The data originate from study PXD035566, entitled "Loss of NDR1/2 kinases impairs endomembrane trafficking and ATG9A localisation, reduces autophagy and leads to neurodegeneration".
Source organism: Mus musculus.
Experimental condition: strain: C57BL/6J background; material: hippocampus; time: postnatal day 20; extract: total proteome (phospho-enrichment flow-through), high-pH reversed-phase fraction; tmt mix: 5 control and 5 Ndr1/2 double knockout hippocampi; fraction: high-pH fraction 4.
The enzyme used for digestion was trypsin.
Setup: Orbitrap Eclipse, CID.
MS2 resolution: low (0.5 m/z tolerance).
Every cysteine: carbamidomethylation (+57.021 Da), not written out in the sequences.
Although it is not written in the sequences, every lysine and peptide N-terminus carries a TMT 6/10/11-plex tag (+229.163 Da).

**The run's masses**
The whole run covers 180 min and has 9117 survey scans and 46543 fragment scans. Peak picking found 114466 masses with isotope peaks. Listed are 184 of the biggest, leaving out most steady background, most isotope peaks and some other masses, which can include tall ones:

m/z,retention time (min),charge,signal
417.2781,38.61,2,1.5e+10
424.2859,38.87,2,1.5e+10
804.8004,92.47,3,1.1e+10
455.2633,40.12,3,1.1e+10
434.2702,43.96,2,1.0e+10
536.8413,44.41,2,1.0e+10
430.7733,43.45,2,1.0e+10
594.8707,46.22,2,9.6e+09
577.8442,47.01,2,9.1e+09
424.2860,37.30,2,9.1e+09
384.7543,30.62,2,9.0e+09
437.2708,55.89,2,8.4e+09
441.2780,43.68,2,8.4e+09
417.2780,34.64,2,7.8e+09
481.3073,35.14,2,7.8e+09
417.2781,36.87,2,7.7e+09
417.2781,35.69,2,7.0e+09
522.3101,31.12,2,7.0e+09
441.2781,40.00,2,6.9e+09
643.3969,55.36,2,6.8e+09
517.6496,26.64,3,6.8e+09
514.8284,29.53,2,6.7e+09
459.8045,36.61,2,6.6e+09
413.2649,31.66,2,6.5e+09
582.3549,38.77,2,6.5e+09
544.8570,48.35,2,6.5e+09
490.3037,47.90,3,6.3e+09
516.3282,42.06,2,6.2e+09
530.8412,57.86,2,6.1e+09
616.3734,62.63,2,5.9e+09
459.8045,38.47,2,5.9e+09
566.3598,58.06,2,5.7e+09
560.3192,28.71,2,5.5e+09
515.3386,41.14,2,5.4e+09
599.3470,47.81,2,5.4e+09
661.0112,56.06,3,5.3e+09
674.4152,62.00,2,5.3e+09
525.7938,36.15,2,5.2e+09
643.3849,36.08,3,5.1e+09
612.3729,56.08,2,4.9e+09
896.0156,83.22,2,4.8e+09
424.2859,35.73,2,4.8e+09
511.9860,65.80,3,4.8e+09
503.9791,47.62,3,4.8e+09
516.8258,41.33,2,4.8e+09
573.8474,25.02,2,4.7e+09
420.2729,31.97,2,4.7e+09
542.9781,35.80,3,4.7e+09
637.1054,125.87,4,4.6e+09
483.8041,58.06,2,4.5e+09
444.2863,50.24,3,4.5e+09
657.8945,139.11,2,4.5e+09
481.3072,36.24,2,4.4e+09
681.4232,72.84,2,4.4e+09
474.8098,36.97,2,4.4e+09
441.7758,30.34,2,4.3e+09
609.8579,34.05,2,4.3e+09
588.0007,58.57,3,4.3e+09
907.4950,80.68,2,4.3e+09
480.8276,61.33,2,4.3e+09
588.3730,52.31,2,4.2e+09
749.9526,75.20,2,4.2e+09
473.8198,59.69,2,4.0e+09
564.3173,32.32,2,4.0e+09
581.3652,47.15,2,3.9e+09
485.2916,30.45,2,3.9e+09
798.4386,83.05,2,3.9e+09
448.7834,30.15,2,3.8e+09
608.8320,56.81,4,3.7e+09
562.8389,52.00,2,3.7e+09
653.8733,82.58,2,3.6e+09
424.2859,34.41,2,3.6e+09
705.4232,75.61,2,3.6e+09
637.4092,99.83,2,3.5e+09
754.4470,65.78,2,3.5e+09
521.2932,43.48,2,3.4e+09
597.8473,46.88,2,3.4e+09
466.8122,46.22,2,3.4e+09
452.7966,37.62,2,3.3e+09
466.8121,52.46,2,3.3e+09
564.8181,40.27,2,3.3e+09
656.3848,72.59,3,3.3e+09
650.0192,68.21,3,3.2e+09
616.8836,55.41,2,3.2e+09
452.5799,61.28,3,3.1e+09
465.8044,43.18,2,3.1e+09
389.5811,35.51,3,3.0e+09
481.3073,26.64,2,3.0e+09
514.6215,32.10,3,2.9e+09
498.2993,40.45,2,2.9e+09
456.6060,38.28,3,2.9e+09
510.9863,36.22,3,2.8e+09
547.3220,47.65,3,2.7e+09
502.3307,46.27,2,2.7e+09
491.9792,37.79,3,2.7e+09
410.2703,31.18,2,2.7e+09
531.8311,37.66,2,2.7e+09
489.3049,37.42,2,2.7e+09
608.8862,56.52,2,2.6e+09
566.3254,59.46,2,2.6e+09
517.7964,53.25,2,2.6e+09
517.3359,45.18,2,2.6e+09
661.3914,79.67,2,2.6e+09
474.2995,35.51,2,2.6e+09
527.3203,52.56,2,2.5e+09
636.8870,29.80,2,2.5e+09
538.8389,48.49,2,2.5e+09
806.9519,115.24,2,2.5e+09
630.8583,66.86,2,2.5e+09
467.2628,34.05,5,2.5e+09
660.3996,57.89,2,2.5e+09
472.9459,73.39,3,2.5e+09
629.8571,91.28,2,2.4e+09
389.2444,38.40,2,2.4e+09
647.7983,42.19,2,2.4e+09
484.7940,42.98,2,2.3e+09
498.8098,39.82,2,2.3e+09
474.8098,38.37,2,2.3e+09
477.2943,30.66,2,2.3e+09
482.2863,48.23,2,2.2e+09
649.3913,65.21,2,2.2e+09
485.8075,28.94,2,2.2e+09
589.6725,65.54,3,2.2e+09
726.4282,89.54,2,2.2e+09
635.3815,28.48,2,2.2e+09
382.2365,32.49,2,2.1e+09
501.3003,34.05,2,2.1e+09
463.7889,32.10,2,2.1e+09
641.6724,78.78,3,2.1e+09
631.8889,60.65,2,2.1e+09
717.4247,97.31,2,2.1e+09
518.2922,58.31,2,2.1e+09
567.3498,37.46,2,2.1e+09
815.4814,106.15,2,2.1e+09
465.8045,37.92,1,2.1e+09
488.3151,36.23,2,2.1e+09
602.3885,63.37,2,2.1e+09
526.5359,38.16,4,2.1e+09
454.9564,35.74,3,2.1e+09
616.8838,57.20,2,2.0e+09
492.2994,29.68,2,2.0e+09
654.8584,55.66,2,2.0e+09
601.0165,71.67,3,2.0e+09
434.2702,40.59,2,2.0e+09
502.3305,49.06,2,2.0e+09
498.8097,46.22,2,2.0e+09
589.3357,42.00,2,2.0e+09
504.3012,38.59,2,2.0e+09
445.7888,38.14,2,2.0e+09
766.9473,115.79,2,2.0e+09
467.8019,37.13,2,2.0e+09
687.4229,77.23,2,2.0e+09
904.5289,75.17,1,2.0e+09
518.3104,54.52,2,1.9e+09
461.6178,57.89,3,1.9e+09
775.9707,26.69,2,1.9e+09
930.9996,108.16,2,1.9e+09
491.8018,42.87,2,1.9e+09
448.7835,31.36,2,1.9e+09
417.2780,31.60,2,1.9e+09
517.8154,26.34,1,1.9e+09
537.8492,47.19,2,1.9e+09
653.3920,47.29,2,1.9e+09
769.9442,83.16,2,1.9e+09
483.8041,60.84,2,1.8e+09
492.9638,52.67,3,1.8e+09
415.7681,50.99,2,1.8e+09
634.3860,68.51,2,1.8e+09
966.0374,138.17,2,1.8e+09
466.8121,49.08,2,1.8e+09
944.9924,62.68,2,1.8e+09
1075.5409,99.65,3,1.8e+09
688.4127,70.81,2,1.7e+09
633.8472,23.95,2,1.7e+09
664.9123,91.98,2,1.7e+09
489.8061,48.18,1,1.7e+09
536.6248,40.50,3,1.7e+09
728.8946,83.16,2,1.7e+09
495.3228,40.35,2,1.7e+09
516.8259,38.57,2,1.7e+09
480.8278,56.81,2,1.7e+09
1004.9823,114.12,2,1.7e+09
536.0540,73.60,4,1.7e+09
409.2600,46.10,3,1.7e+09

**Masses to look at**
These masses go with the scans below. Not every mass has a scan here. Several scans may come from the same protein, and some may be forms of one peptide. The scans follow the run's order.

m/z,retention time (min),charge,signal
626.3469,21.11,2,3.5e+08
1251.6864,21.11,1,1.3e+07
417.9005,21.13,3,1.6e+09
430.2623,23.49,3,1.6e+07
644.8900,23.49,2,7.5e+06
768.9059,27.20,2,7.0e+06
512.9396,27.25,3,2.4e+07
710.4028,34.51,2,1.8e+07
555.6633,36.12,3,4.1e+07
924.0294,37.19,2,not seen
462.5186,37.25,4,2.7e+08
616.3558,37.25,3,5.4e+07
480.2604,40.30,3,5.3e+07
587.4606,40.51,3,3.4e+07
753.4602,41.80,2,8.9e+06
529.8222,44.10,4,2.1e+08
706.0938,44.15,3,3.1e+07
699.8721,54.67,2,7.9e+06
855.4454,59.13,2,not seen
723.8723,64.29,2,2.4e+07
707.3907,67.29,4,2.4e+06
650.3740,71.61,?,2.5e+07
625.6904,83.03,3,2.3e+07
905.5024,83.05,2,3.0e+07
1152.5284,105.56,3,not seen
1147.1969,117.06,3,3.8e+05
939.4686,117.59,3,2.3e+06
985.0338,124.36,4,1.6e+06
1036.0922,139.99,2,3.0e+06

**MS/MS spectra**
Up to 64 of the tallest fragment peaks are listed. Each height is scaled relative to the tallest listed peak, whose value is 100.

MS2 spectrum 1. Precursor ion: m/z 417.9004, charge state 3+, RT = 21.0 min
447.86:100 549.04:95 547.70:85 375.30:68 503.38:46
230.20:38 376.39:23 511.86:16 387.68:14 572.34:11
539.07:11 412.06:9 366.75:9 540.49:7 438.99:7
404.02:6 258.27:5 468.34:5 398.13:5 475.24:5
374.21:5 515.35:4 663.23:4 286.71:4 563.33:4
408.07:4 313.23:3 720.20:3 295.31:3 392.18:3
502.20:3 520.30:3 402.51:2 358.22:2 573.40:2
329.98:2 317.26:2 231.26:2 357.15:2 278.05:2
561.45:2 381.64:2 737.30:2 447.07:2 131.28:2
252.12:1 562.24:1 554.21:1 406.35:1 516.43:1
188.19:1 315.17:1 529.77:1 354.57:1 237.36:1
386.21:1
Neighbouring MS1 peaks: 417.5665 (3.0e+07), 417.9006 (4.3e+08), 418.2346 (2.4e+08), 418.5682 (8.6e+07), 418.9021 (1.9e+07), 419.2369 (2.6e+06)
Match: SGECGRK
Conf.: 0.99
Fragment matches:
y4++ 375.30
b3 503.38
y3-NH3 572.34
p-H2O+++ 412.06
b6++ 438.99
y6++ 468.34
a3 475.24
b2 374.21
y2-NH3 515.35
b4 663.23
y3-NH3 13C 573.40
b1 317.26
y2-NH3 13C 516.43

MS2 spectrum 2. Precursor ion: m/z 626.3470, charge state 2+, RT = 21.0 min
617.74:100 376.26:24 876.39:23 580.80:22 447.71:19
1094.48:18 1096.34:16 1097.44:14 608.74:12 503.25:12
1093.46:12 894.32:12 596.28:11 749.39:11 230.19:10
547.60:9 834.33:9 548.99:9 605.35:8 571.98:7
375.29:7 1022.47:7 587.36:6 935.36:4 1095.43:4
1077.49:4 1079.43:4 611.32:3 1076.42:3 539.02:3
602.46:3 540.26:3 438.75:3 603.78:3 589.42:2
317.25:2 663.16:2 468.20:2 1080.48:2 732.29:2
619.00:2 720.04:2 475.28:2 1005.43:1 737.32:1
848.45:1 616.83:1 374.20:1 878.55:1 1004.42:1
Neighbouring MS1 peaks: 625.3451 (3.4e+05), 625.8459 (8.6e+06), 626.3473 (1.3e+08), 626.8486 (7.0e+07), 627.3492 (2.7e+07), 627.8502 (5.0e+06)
Same neutral mass as scan 1, in a different charge state and at about the same time. Recurring here: that scan's b2, b3, b6++ and y4++.
Match: SGECGRK
Conf.: 0.99
Fragment matches:
p-H2O++ 617.74
y1 376.26
b6 876.39
b3 503.25
y4 749.39
y4++ 375.29
y6 935.36
b6++ 438.75
y3 589.42
a3 475.28
b2 374.20

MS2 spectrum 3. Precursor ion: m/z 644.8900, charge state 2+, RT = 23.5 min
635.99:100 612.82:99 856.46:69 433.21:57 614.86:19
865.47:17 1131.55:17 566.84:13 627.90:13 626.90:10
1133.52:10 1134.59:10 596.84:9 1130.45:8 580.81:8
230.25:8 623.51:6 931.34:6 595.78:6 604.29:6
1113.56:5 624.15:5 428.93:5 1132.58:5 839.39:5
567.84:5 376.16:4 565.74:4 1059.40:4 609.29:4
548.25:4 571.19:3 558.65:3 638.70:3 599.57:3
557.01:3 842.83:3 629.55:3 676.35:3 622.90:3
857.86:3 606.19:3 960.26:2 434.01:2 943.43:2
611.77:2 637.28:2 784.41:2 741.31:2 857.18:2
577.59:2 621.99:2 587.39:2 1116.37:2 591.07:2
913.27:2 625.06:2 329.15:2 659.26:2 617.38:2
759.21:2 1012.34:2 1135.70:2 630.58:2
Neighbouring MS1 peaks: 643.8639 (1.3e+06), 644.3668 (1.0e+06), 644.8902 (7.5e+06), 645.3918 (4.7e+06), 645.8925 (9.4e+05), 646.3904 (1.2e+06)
Match: VQRQDGK
Conf.: 0.95
Fragment matches:
p-H2O++ 635.99
b5 856.46
y2 433.21
b5-NH3 839.39
y1 376.16
y3 548.25
y4 676.35
y6-NH3 943.43
b4 741.31
b1 329.15

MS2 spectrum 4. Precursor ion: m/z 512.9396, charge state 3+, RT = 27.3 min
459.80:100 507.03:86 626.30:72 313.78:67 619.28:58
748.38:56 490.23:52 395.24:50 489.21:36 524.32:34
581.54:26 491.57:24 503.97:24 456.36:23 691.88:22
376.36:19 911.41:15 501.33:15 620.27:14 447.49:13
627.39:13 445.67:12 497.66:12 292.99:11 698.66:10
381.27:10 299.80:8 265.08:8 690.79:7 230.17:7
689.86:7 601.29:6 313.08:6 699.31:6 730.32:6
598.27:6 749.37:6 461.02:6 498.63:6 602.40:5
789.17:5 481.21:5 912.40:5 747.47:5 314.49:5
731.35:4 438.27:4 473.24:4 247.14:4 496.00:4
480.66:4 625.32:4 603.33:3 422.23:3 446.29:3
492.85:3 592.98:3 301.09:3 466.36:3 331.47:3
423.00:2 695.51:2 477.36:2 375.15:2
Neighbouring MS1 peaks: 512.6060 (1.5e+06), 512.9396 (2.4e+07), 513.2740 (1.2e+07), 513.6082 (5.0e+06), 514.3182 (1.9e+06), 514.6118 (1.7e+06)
Match: TSAHYEENK
Conf.: 0.99
Fragment matches:
b6++ 459.80
p-H2O+++ 507.03
b4 626.30
b4++ 313.78
y3 619.28
y4 748.38
y2 490.23
b5++ 395.24
b3 489.21
b7++ 524.32
b8++ 581.54
y5++ 456.36
y1 376.36
y5 911.41
y3 13C 620.27
b4 13C 627.39
y3-H2O 601.29
y4-H2O 730.32
y4 13C 749.37
y5 13C 912.40
y2-NH3 473.24

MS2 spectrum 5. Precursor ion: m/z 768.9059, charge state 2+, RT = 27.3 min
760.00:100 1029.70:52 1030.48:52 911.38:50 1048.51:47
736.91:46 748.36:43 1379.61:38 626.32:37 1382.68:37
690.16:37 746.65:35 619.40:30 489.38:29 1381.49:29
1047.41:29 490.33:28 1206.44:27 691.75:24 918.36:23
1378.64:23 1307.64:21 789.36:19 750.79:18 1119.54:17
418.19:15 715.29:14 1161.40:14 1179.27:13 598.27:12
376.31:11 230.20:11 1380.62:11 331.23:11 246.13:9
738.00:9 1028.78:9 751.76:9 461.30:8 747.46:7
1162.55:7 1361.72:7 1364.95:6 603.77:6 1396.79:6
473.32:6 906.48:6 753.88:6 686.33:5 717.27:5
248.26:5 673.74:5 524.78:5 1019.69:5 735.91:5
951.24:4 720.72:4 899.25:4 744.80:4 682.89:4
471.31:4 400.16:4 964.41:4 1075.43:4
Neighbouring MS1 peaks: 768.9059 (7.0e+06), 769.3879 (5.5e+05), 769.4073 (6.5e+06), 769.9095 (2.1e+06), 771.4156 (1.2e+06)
The same neutral mass as scan 4, in a different charge state and at about the same time. The peaks in common include scan 4's b3, b4, y1, y2, y3, y4 and y5.
Match: TSAHYEENK
Conf.: 0.99
Fragment matches:
p-H2O++ 760.00
y5 911.38
y6 1048.51
y4 748.36
b4 626.32
y3 619.40
b3 489.38
b7 1047.41
y2 490.33
y8 1206.44
b6 918.36
b5 789.36
y7 1119.54
b2 418.19
b8 1161.40
y1 376.31
b1 331.23
a3 461.30
b8 13C 1162.55
y8++ 603.77
y2-NH3 473.32
y6++ 524.78
b3-H2O 471.31
b2-H2O 400.16

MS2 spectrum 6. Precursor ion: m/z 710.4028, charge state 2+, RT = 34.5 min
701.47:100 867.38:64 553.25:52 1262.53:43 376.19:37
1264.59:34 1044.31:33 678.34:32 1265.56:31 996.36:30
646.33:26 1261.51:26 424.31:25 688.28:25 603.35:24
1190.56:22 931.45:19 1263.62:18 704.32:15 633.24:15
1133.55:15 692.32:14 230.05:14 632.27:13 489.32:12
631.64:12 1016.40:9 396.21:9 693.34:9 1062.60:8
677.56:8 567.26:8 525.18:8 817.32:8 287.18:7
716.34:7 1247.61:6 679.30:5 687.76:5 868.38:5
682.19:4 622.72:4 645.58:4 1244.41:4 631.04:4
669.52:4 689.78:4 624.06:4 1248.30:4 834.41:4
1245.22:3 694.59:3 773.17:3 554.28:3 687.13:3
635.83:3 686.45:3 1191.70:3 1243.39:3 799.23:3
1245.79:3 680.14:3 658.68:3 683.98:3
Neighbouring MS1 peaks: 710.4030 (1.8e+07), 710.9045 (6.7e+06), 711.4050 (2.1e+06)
Match: GHEYTNIK
Conf.: 0.99
Fragment matches:
p-H2O++ 701.47
y5 867.38
b3 553.25
y1 376.19
b7 1044.31
y6 996.36
b2 424.31
a4 688.28
y3 603.35
b6 931.45
y4 704.32
y7 1133.55
y2 489.32
a7 1016.40
a2 396.21
y7++ 567.26
a3 525.18
b5 817.32
b1 287.18
b4 716.34
y5 13C 868.38
b3 13C 554.28
y4-H2O 686.45
b5-H2O 799.23

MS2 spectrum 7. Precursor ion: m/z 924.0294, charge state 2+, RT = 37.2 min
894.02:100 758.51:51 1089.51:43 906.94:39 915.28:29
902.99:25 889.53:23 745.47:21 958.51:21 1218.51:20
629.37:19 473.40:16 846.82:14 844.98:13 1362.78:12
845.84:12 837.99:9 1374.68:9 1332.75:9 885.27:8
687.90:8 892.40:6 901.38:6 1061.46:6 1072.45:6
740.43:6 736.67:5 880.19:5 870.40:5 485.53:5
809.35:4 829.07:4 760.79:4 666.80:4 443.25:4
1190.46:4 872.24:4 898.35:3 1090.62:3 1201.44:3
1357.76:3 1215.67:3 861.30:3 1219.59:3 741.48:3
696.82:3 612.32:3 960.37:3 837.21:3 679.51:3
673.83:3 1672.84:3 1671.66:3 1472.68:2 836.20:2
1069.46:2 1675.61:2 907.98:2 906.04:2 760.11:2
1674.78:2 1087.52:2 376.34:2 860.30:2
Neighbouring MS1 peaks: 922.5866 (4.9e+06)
Match: VRFQEAEERPK
Conf.: 0.99
Fragment matches:
y4 758.51
b7 1089.51
p-H2O++ 915.28
b5 889.53
y6 958.51
b8 1218.51
y3 629.37
y2 473.40
y9 1362.78
b9 1374.68
a7 1061.46
b7-NH3 1072.45
y4-H2O 740.43
y5-NH3 870.40
b7 13C 1090.62
b8-NH3 1201.44
b9-NH3 1357.76
y8 1215.67
b8 13C 1219.59
y3-NH3 612.32
b6 960.37
y7-H2O 1069.46
y7 1087.52
y1 376.34

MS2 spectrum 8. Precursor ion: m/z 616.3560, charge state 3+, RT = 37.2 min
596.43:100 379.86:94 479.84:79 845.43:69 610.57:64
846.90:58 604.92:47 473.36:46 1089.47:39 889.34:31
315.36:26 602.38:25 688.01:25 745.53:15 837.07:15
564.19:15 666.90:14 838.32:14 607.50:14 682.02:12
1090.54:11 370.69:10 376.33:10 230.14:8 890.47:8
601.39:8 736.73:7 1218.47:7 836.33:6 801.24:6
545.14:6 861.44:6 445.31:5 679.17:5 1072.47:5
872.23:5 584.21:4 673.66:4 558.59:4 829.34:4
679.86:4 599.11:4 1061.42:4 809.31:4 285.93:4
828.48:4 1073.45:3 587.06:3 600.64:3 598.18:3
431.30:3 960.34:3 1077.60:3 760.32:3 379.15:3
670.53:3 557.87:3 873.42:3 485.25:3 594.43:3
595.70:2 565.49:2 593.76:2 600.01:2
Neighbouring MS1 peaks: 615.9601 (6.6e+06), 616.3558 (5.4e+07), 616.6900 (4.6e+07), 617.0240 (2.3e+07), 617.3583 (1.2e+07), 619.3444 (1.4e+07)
The same neutral mass as scan 7, at another charge and at about the same time. Recurring here: scan 7's b5, b7, b8, y1 and y2.
Match: VRFQEAEERPK
Conf.: 0.99
Fragment matches:
y4++ 379.86
y6++ 479.84
p-H2O+++ 610.57
y2 473.36
b7 1089.47
b5 889.34
y3++ 315.36
b9++ 688.01
y9++ 682.02
b7 13C 1090.54
y1 376.33
b5 13C 890.47
b8 1218.47
b5++ 445.31
b2 485.25

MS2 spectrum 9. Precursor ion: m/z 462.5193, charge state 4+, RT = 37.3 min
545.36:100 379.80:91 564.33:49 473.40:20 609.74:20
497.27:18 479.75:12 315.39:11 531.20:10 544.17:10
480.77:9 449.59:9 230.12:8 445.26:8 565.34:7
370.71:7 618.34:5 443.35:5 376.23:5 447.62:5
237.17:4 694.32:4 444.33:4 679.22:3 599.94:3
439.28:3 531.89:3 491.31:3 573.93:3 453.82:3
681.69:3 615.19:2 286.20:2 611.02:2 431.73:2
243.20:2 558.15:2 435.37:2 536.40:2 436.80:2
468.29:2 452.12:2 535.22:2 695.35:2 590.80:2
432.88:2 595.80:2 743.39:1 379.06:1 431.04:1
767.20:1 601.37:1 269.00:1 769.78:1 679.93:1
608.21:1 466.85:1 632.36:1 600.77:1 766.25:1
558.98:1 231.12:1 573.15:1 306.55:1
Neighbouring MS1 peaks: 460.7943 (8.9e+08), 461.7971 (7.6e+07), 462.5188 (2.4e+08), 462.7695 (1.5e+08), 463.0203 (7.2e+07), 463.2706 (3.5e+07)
Same neutral mass as scan 8, at another charge and at about the same time. The peaks in common include scan 8's b5++, y1, y2, y3++, y4++ and y6++.
Match: VRFQEAEERPK
Conf.: 0.99
Fragment matches:
b7++ 545.36
y4++ 379.80
y2 473.40
b8++ 609.74
y6++ 479.75
y3++ 315.39
y7++ 544.17
b5++ 445.26
y1 376.23
y2++ 237.17
b2++ 243.20

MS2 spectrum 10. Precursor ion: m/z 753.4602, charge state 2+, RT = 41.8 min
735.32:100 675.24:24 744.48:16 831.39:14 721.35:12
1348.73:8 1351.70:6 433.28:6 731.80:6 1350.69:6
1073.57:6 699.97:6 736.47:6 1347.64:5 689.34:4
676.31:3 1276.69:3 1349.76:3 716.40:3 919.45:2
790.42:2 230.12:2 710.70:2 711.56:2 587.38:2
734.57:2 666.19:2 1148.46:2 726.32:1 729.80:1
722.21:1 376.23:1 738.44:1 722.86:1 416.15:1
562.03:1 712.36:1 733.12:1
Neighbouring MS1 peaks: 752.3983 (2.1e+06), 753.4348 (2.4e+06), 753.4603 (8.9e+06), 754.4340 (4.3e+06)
Match: KEDLEGK
Conf.: 0.99
Fragment matches:
y4 675.24
p-H2O++ 744.48
b3 831.39
y2 433.28
b5 1073.57
y4 13C 676.31
b2 716.40
y6 919.45
y5 790.42
b1 587.38
y1 376.23

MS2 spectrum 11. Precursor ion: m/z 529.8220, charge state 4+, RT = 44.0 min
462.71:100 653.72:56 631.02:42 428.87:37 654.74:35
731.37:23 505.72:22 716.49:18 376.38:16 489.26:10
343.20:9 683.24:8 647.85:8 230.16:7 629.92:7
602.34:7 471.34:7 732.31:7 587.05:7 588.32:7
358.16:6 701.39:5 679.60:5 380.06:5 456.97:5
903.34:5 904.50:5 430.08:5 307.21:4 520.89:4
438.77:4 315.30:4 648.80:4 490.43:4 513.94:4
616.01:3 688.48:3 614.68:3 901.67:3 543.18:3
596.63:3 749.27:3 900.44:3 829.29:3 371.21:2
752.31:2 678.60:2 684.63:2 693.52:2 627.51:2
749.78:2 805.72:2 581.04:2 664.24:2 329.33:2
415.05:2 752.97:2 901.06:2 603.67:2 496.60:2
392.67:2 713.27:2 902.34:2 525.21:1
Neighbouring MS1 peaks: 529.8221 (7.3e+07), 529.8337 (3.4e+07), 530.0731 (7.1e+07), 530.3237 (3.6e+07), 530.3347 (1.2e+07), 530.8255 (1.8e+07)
Match: VQRQDGKDEIIK
Conf.: 0.99
Fragment matches:
b8+++ 462.71
y7++ 631.02
b5++ 428.87
y4 731.37
b9+++ 505.72
y1 376.38
y2 489.26
y4 13C 732.31
y1-H2O 358.16
y2 13C 490.43
y8++ 688.48
y9++ 752.31

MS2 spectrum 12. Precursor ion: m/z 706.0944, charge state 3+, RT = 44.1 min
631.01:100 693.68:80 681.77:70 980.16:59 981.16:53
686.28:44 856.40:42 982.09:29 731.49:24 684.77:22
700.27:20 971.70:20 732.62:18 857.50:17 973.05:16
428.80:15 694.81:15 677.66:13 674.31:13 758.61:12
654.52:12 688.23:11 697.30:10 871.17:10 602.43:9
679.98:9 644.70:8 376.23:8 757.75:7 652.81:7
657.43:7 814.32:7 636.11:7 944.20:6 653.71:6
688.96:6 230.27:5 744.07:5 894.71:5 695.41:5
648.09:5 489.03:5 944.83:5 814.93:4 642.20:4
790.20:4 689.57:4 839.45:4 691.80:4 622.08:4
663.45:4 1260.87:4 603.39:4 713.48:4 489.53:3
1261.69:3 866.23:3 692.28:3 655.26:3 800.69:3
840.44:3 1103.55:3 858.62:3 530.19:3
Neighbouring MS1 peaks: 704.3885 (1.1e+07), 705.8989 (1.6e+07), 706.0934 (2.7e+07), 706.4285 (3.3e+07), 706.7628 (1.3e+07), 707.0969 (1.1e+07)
The same neutral mass as scan 11, in a different charge state and at about the same time. Recurring here: scan 11's b5++, y1, y2, y4, y7++ and y8++.
Match: VQRQDGKDEIIK
Conf.: 0.99
Fragment matches:
y7++ 631.01
b8++ 693.68
b5 856.40
y4 731.49
b8-H2O++ or b8-NH3++ 684.77
p-H2O+++ 700.27
b5 13C 857.50
b5++ 428.80
y8++ 688.23
b11++ 871.17
y3 or y6++ 602.43
y1 376.23
b7++ 636.11
y11++ 894.71
b5-NH3 839.45
y7 1260.87
y2 489.53
y7 13C 1261.69
b5-NH3 13C 840.44

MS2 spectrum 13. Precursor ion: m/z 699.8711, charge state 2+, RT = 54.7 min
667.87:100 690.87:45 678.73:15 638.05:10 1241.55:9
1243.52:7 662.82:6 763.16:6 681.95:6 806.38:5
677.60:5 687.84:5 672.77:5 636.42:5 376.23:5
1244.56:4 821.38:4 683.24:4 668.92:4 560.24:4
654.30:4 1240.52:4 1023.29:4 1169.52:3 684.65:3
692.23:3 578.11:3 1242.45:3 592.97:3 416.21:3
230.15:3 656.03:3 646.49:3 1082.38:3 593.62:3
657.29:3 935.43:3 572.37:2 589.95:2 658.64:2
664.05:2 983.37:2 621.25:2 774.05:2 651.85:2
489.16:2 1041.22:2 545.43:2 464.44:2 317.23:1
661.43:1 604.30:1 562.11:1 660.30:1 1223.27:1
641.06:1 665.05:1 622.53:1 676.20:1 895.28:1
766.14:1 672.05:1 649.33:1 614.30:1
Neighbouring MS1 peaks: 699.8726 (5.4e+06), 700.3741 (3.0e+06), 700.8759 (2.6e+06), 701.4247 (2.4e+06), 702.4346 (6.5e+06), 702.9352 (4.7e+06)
Match: unknown

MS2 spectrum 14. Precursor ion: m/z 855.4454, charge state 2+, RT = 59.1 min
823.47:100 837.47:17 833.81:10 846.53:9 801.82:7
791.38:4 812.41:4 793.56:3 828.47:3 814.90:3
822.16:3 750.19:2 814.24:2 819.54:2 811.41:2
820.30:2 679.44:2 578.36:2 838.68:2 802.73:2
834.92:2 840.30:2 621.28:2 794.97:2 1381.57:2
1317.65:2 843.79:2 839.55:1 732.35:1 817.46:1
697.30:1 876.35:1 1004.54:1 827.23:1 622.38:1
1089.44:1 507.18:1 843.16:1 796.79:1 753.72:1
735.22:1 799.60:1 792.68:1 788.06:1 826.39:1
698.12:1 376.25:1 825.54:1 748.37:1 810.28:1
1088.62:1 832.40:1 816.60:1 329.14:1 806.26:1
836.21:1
Match: VYENVGLM[+15.9949]QQQR
Conf.: 0.90
Fragment matches:
p-H2O++ 846.53
y6 819.54

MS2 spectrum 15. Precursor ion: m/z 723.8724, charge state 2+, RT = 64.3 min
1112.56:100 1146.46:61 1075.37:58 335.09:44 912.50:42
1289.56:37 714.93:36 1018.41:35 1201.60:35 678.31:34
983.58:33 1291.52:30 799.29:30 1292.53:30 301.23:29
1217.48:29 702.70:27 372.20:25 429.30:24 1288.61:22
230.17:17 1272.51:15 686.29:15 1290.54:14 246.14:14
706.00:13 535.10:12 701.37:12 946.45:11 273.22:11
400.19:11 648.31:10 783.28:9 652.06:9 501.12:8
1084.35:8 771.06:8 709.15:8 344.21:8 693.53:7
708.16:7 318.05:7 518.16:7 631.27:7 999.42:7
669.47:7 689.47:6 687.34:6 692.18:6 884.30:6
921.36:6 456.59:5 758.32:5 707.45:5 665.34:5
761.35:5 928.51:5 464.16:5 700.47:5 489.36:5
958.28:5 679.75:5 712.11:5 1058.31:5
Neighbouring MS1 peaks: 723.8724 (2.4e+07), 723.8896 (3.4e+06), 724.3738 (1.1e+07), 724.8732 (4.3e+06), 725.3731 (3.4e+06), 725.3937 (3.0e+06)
Match: AAGPCLLAECR
Conf.: 0.99
Fragment matches:
b9 1112.56
y10 1146.46
y9 1075.37
y2 335.09
b7 912.50
p-H2O++ 714.93
y8 1018.41
b8 983.58
b6 799.29
b1 301.23
b2 372.20
b3 429.30
b10 1272.51
b5 686.29
y4 535.10
a1 273.22
y5 648.31
a2 344.21
y2-NH3 318.05
y4-NH3 518.16
y5-NH3 631.27
b5 13C 687.34
y7 921.36
y6 761.35
y3 464.16

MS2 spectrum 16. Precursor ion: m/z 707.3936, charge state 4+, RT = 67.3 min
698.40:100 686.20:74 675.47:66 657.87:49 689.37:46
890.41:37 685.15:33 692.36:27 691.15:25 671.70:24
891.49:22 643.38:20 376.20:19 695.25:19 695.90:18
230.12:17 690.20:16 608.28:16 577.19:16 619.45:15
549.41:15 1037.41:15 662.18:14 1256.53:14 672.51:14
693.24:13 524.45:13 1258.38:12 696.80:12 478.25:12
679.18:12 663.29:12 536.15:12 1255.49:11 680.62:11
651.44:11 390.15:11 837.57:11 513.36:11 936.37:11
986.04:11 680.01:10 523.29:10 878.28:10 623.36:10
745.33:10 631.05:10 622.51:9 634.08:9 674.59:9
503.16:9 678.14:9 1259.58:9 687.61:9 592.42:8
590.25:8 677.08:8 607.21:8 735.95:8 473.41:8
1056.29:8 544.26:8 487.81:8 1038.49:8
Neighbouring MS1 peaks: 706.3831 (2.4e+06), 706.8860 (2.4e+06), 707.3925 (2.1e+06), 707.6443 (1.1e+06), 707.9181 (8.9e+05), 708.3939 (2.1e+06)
Match: KEEELQGALARGDDETLHK
Conf.: 0.98
Fragment matches:
b2-H2O or y17-H2O+++ 698.40
y10++ 686.20
b14+++ 657.87
y1 376.20
b6++ or y3-H2O 608.28
y2 513.36
b14++ 986.04
y17++ 1056.29
b4++ 487.81

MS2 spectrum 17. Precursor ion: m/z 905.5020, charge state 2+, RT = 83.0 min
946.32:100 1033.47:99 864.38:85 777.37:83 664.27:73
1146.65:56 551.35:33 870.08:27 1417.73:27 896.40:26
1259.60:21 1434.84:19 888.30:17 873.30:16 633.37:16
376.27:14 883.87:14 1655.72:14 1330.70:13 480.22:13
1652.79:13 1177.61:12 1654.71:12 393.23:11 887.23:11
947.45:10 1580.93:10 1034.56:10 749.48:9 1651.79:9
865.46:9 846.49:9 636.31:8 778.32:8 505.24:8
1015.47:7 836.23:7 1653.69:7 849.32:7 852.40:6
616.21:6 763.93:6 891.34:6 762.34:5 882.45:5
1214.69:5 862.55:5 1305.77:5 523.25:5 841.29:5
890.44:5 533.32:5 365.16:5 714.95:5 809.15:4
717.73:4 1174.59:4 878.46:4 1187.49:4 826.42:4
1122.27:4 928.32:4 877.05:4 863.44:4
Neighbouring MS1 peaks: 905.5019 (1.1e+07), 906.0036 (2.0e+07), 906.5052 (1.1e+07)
Match: YSALLSPSEQEK
Conf.: 0.99
Fragment matches:
y6 946.32
y7 1033.47
b6 864.38
b5 777.37
b4 664.27
y8 1146.65
b3 551.35
y11 1417.73
p-H2O++ 896.40
y9 1259.60
b11 1434.84
y3 633.37
y1 376.27
y10 1330.70
b2 480.22
b9 1177.61
b1 393.23
y6 13C 947.45
y7 13C 1034.56
a5 749.48
b6 13C 865.46
b6-H2O 846.49
a4 636.31
b5 13C 778.32
y2 505.24
y7-H2O 1015.47
y5 849.32
y4 762.34
b10 1305.77
a3 523.25
b3-H2O 533.32
a1 365.16

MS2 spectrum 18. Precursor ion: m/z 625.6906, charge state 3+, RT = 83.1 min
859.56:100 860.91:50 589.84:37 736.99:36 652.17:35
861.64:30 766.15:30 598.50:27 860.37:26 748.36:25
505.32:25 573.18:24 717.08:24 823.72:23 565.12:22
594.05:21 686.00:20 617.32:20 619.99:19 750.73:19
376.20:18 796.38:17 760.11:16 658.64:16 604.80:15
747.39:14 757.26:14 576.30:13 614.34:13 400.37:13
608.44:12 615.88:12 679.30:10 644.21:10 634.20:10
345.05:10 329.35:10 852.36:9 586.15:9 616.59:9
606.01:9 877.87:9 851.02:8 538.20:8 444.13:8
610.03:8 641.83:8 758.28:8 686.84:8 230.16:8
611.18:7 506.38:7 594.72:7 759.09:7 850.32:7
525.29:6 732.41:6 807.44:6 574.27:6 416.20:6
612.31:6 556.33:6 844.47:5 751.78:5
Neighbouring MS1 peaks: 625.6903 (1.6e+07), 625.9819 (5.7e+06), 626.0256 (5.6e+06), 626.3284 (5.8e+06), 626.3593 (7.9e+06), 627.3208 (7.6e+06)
Match: DVEALSQRLEEK
Conf.: 0.98
Fragment matches:
y9++ 652.17
y11++ 766.15
y2 505.32
b3 573.18
b8++ 565.12
b10++ 686.00
y3-NH3 617.32
p-H2O+++ 619.99
b11++ 750.73
y1 376.20
y4 747.39
b4 644.21
y3 634.20
b1 345.05
y8++ 616.59
b2 444.13
y2 13C 506.38
b3 13C 574.27
a2 416.20
b6 844.47

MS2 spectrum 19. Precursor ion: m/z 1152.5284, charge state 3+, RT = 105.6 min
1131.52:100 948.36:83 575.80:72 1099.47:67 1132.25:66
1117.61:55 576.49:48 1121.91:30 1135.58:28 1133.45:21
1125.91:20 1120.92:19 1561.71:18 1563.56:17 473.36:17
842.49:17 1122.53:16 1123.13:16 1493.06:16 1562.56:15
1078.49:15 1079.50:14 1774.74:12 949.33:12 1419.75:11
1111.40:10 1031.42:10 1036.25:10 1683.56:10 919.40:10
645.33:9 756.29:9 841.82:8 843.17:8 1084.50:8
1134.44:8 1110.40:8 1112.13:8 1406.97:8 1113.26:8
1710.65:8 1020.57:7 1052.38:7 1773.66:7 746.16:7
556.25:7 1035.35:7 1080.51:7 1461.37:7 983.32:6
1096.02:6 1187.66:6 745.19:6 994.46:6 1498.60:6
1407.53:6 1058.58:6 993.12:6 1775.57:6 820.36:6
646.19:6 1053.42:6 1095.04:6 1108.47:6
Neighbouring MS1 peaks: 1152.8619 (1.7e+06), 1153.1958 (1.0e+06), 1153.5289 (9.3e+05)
Match: GSRDFGWDPCFQPDGYEQTYAEM[+15.9949]PK
Conf.: 0.90
Fragment matches:
b14++ 948.36
b8++ 575.80
y11 1561.71
y2 473.36
b17++ or a8 1122.53
y11 13C 1562.56
b4 645.33
b12++ 841.82
y7 1084.50
y13 1773.66
b7 1035.35
y6 983.32
y16-H2O++ 1096.02
b10 1407.53
y5 820.36

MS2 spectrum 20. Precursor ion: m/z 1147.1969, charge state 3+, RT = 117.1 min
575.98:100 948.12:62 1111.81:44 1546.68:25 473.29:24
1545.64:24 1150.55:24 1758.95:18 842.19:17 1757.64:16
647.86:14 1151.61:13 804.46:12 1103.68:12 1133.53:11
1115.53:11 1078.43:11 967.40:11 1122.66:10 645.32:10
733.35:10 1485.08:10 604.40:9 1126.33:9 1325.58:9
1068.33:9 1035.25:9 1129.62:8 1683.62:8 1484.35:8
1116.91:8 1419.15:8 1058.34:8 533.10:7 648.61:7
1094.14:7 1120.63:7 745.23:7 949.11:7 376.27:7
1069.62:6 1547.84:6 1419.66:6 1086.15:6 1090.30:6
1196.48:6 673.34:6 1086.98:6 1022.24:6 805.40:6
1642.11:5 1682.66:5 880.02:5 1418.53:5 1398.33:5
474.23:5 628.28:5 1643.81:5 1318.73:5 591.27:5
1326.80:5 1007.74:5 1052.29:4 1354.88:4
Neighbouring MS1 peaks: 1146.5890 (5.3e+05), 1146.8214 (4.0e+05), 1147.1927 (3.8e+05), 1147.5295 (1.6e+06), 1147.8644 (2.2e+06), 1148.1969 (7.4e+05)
Compared with scan 19, the neutral mass is about 15.99 Da lighter. The peaks in common include that scan's b4, b7, b8++, b12++, b14++ and y2. Shifted by that mass: scan 19's y5 to 804.46, y6 to 967.40, y7 to 1068.33, y11 to 1545.64, y13 to 1757.64.
Match: GSRDFGWDPCFQPDGYEQTYAEMPK
Conf.: 0.99
Fragment matches:
b8++ 575.98
b14++ 948.12
y11 13C 1546.68
y2 473.29
y11 1545.64
b8 1150.55
b12++ 842.19
y13 1757.64
b8 13C 1151.61
y5 804.46
b8-NH3 1133.53
y6 967.40
b17++ 1122.66
b4 645.32
y4 733.35
y3 604.40
y9 1325.58
y7 1068.33
b7 1035.25
b23++ 1484.35
y1 376.27
y8 1196.48
y5 13C 805.40
b12 1682.66
b22++ 1418.53
y21++ 1398.33
y2 13C 474.23
b4-NH3 628.28
b20++ 1318.73

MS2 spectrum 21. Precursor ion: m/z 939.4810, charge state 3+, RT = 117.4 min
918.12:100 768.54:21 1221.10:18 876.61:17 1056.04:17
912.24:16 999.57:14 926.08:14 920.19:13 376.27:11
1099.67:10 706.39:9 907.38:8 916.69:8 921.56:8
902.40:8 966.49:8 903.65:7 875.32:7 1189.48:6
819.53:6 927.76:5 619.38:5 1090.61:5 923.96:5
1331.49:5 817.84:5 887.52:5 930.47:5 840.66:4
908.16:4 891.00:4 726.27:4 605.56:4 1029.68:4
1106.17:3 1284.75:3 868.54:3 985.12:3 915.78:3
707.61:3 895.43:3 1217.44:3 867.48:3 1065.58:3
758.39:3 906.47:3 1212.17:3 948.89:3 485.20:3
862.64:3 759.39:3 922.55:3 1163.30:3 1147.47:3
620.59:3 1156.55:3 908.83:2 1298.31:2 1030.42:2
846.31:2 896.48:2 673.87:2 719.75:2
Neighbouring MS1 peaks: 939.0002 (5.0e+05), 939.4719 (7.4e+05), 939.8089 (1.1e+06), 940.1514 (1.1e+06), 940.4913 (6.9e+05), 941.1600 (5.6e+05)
Match: THNQYLLEECYAVFISNEK
Conf.: 0.99
Fragment matches:
b18++ 1221.10
b12++ 876.61
b15++ 1056.04
b14++ 999.57
b13++ 926.08
y1 376.27
b7 or b16++ 1099.67
y4 706.39
y13-NH3++ or y13-H2O++ 907.38
y6 966.49
y5 819.53
y3 619.38
y7 1065.58
b17++ 1156.55

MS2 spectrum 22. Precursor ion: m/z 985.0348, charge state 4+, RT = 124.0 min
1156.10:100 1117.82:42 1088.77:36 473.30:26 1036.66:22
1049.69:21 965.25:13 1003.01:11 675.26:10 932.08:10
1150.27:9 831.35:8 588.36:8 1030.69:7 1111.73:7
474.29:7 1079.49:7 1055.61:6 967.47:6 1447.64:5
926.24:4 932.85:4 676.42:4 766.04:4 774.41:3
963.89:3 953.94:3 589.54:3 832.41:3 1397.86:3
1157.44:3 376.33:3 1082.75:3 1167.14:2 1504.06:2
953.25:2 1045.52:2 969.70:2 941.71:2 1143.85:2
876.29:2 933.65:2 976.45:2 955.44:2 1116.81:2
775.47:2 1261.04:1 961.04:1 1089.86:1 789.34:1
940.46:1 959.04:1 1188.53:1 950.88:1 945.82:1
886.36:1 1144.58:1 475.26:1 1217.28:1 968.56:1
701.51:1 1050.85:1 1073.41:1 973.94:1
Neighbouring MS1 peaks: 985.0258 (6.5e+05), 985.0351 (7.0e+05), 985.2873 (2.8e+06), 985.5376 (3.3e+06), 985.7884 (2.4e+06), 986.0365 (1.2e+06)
Match: VQVDAHGNILLSTLEIRNETSGSEVLTGVSDPK
Conf.: 0.99
Fragment matches:
b31+++ 1156.10
y2 473.30
b28-NH3+++ or b28-H2O+++ 1049.69
b25+++ 965.25
y17++ 1003.01
y4 675.26
b24+++ 932.08
y6 831.35
y3 588.36
y2 13C 474.29
y4 13C 676.42
y5 774.41
y3 13C 589.54
y6 13C 832.41
y1 376.33
y5 13C 775.47

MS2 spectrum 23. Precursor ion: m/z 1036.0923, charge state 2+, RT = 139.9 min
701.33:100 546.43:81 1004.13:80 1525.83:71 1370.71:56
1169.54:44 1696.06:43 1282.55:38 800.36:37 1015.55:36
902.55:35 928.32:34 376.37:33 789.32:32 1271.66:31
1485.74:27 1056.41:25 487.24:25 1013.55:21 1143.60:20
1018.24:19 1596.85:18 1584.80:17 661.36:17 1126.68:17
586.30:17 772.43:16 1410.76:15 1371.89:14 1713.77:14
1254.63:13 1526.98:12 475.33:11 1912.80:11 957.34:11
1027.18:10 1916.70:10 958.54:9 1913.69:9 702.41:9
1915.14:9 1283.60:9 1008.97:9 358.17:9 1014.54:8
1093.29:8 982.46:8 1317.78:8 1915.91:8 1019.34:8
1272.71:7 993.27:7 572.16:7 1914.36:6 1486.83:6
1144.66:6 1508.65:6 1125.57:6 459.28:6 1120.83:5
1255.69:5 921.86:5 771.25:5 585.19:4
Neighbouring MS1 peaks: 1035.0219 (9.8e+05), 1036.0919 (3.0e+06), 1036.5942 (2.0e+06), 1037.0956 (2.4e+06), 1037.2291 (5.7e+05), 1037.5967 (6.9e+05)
Match: QEVDVQQLIQDAVK
Conf.: 0.99
Fragment matches:
b4 701.33
y3 546.43
b11 1525.83
y10 1370.71
b8 1169.54
b9 1282.55
b5 800.36
y7 1015.55
y6 902.55
b6 928.32
y1 376.37
y5 789.32
y9 1271.66
y11 1485.74
b7 1056.41
b2 487.24
y8 1143.60
b12 1596.85
y12 1584.80
y4 661.36
y8-NH3 1126.68
b3 586.30
a5 or y5-NH3 772.43
b10 1410.76
y10 13C 1371.89
y13 1713.77
y9-NH3 or a9 1254.63
b11 13C 1526.98
y2 475.33
p-H2O++ 1027.18
b4 13C 702.41
b9 13C 1283.60
b1 358.17
y9 13C 1272.71
y8++ 572.16
y11 13C 1486.83
y8 13C 1144.66
b11-NH3 1508.65
y8-H2O 1125.57
a2 459.28
y5-H2O 771.25

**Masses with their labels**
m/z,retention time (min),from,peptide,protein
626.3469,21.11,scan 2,SGECGRK,Nrgn
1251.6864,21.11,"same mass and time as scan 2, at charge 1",SGECGRK,Nrgn
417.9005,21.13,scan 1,SGECGRK,Nrgn
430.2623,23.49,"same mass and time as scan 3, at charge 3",VQRQDGK,Cyfip2
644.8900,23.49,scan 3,VQRQDGK,Cyfip2
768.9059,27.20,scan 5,TSAHYEENK,Cyfip2 (or a close relative)
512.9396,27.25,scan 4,TSAHYEENK,Cyfip2 (or a close relative)
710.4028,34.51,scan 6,GHEYTNIK,Ptpn11
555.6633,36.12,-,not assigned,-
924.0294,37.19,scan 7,VRFQEAEERPK,Hsph1
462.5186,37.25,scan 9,VRFQEAEERPK,Hsph1
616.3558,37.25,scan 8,VRFQEAEERPK,Hsph1
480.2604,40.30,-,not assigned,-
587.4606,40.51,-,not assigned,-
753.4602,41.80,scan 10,KEDLEGK,Hsph1
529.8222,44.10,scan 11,VQRQDGKDEIIK,Cyfip2
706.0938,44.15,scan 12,VQRQDGKDEIIK,Cyfip2
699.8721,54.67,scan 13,not assigned,-
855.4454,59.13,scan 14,VYENVGLM[+15.9949]QQQR,Ptpn11
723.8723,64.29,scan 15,AAGPCLLAECR,Macrod2
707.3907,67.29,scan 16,KEEELQGALARGDDETLHK,Myh10
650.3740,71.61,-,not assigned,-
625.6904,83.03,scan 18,DVEALSQRLEEK,Myh10
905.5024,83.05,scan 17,YSALLSPSEQEK,Acap2
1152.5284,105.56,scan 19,GSRDFGWDPCFQPDGYEQTYAEM[+15.9949]PK,Itpa
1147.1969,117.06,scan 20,GSRDFGWDPCFQPDGYEQTYAEMPK,Itpa
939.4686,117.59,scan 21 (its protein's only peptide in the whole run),THNQYLLEECYAVFISNEK,Ntaq1 (rests on one peptide)
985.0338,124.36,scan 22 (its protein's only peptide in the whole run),VQVDAHGNILLSTLEIRNETSGSEVLTGVSDPK,Gabrb1 (rests on one peptide)
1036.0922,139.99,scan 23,QEVDVQQLIQDAVK,Gsdme

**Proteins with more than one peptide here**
- Scans 3, 4, 5, 11 and 12: 3 peptides of Cytoplasmic FMR1-interacting protein 2 (Cyfip2, Q5SQX6). These scans cover residues 321-329 and 1185-1196 of its 1253 residues. 1 of the peptides could also come from a close relative.
- Scans 6 and 14: 2 peptides of Tyrosine-protein phosphatase non-receptor type 11 (Ptpn11, P35235). These scans cover residues 539-546 and 579-590 of its 593 residues.
- Scans 7, 8, 9 and 10: 2 peptides of Heat shock protein 105 kDa (Hsph1, Q61699). These scans cover residues 705-715 and 825-831 of its 858 residues.
- Scans 16 and 18: 2 peptides of Myosin-10 (Myh10, Q61879). These scans cover residues 1088-1106 and 1400-1411 of its 1976 residues.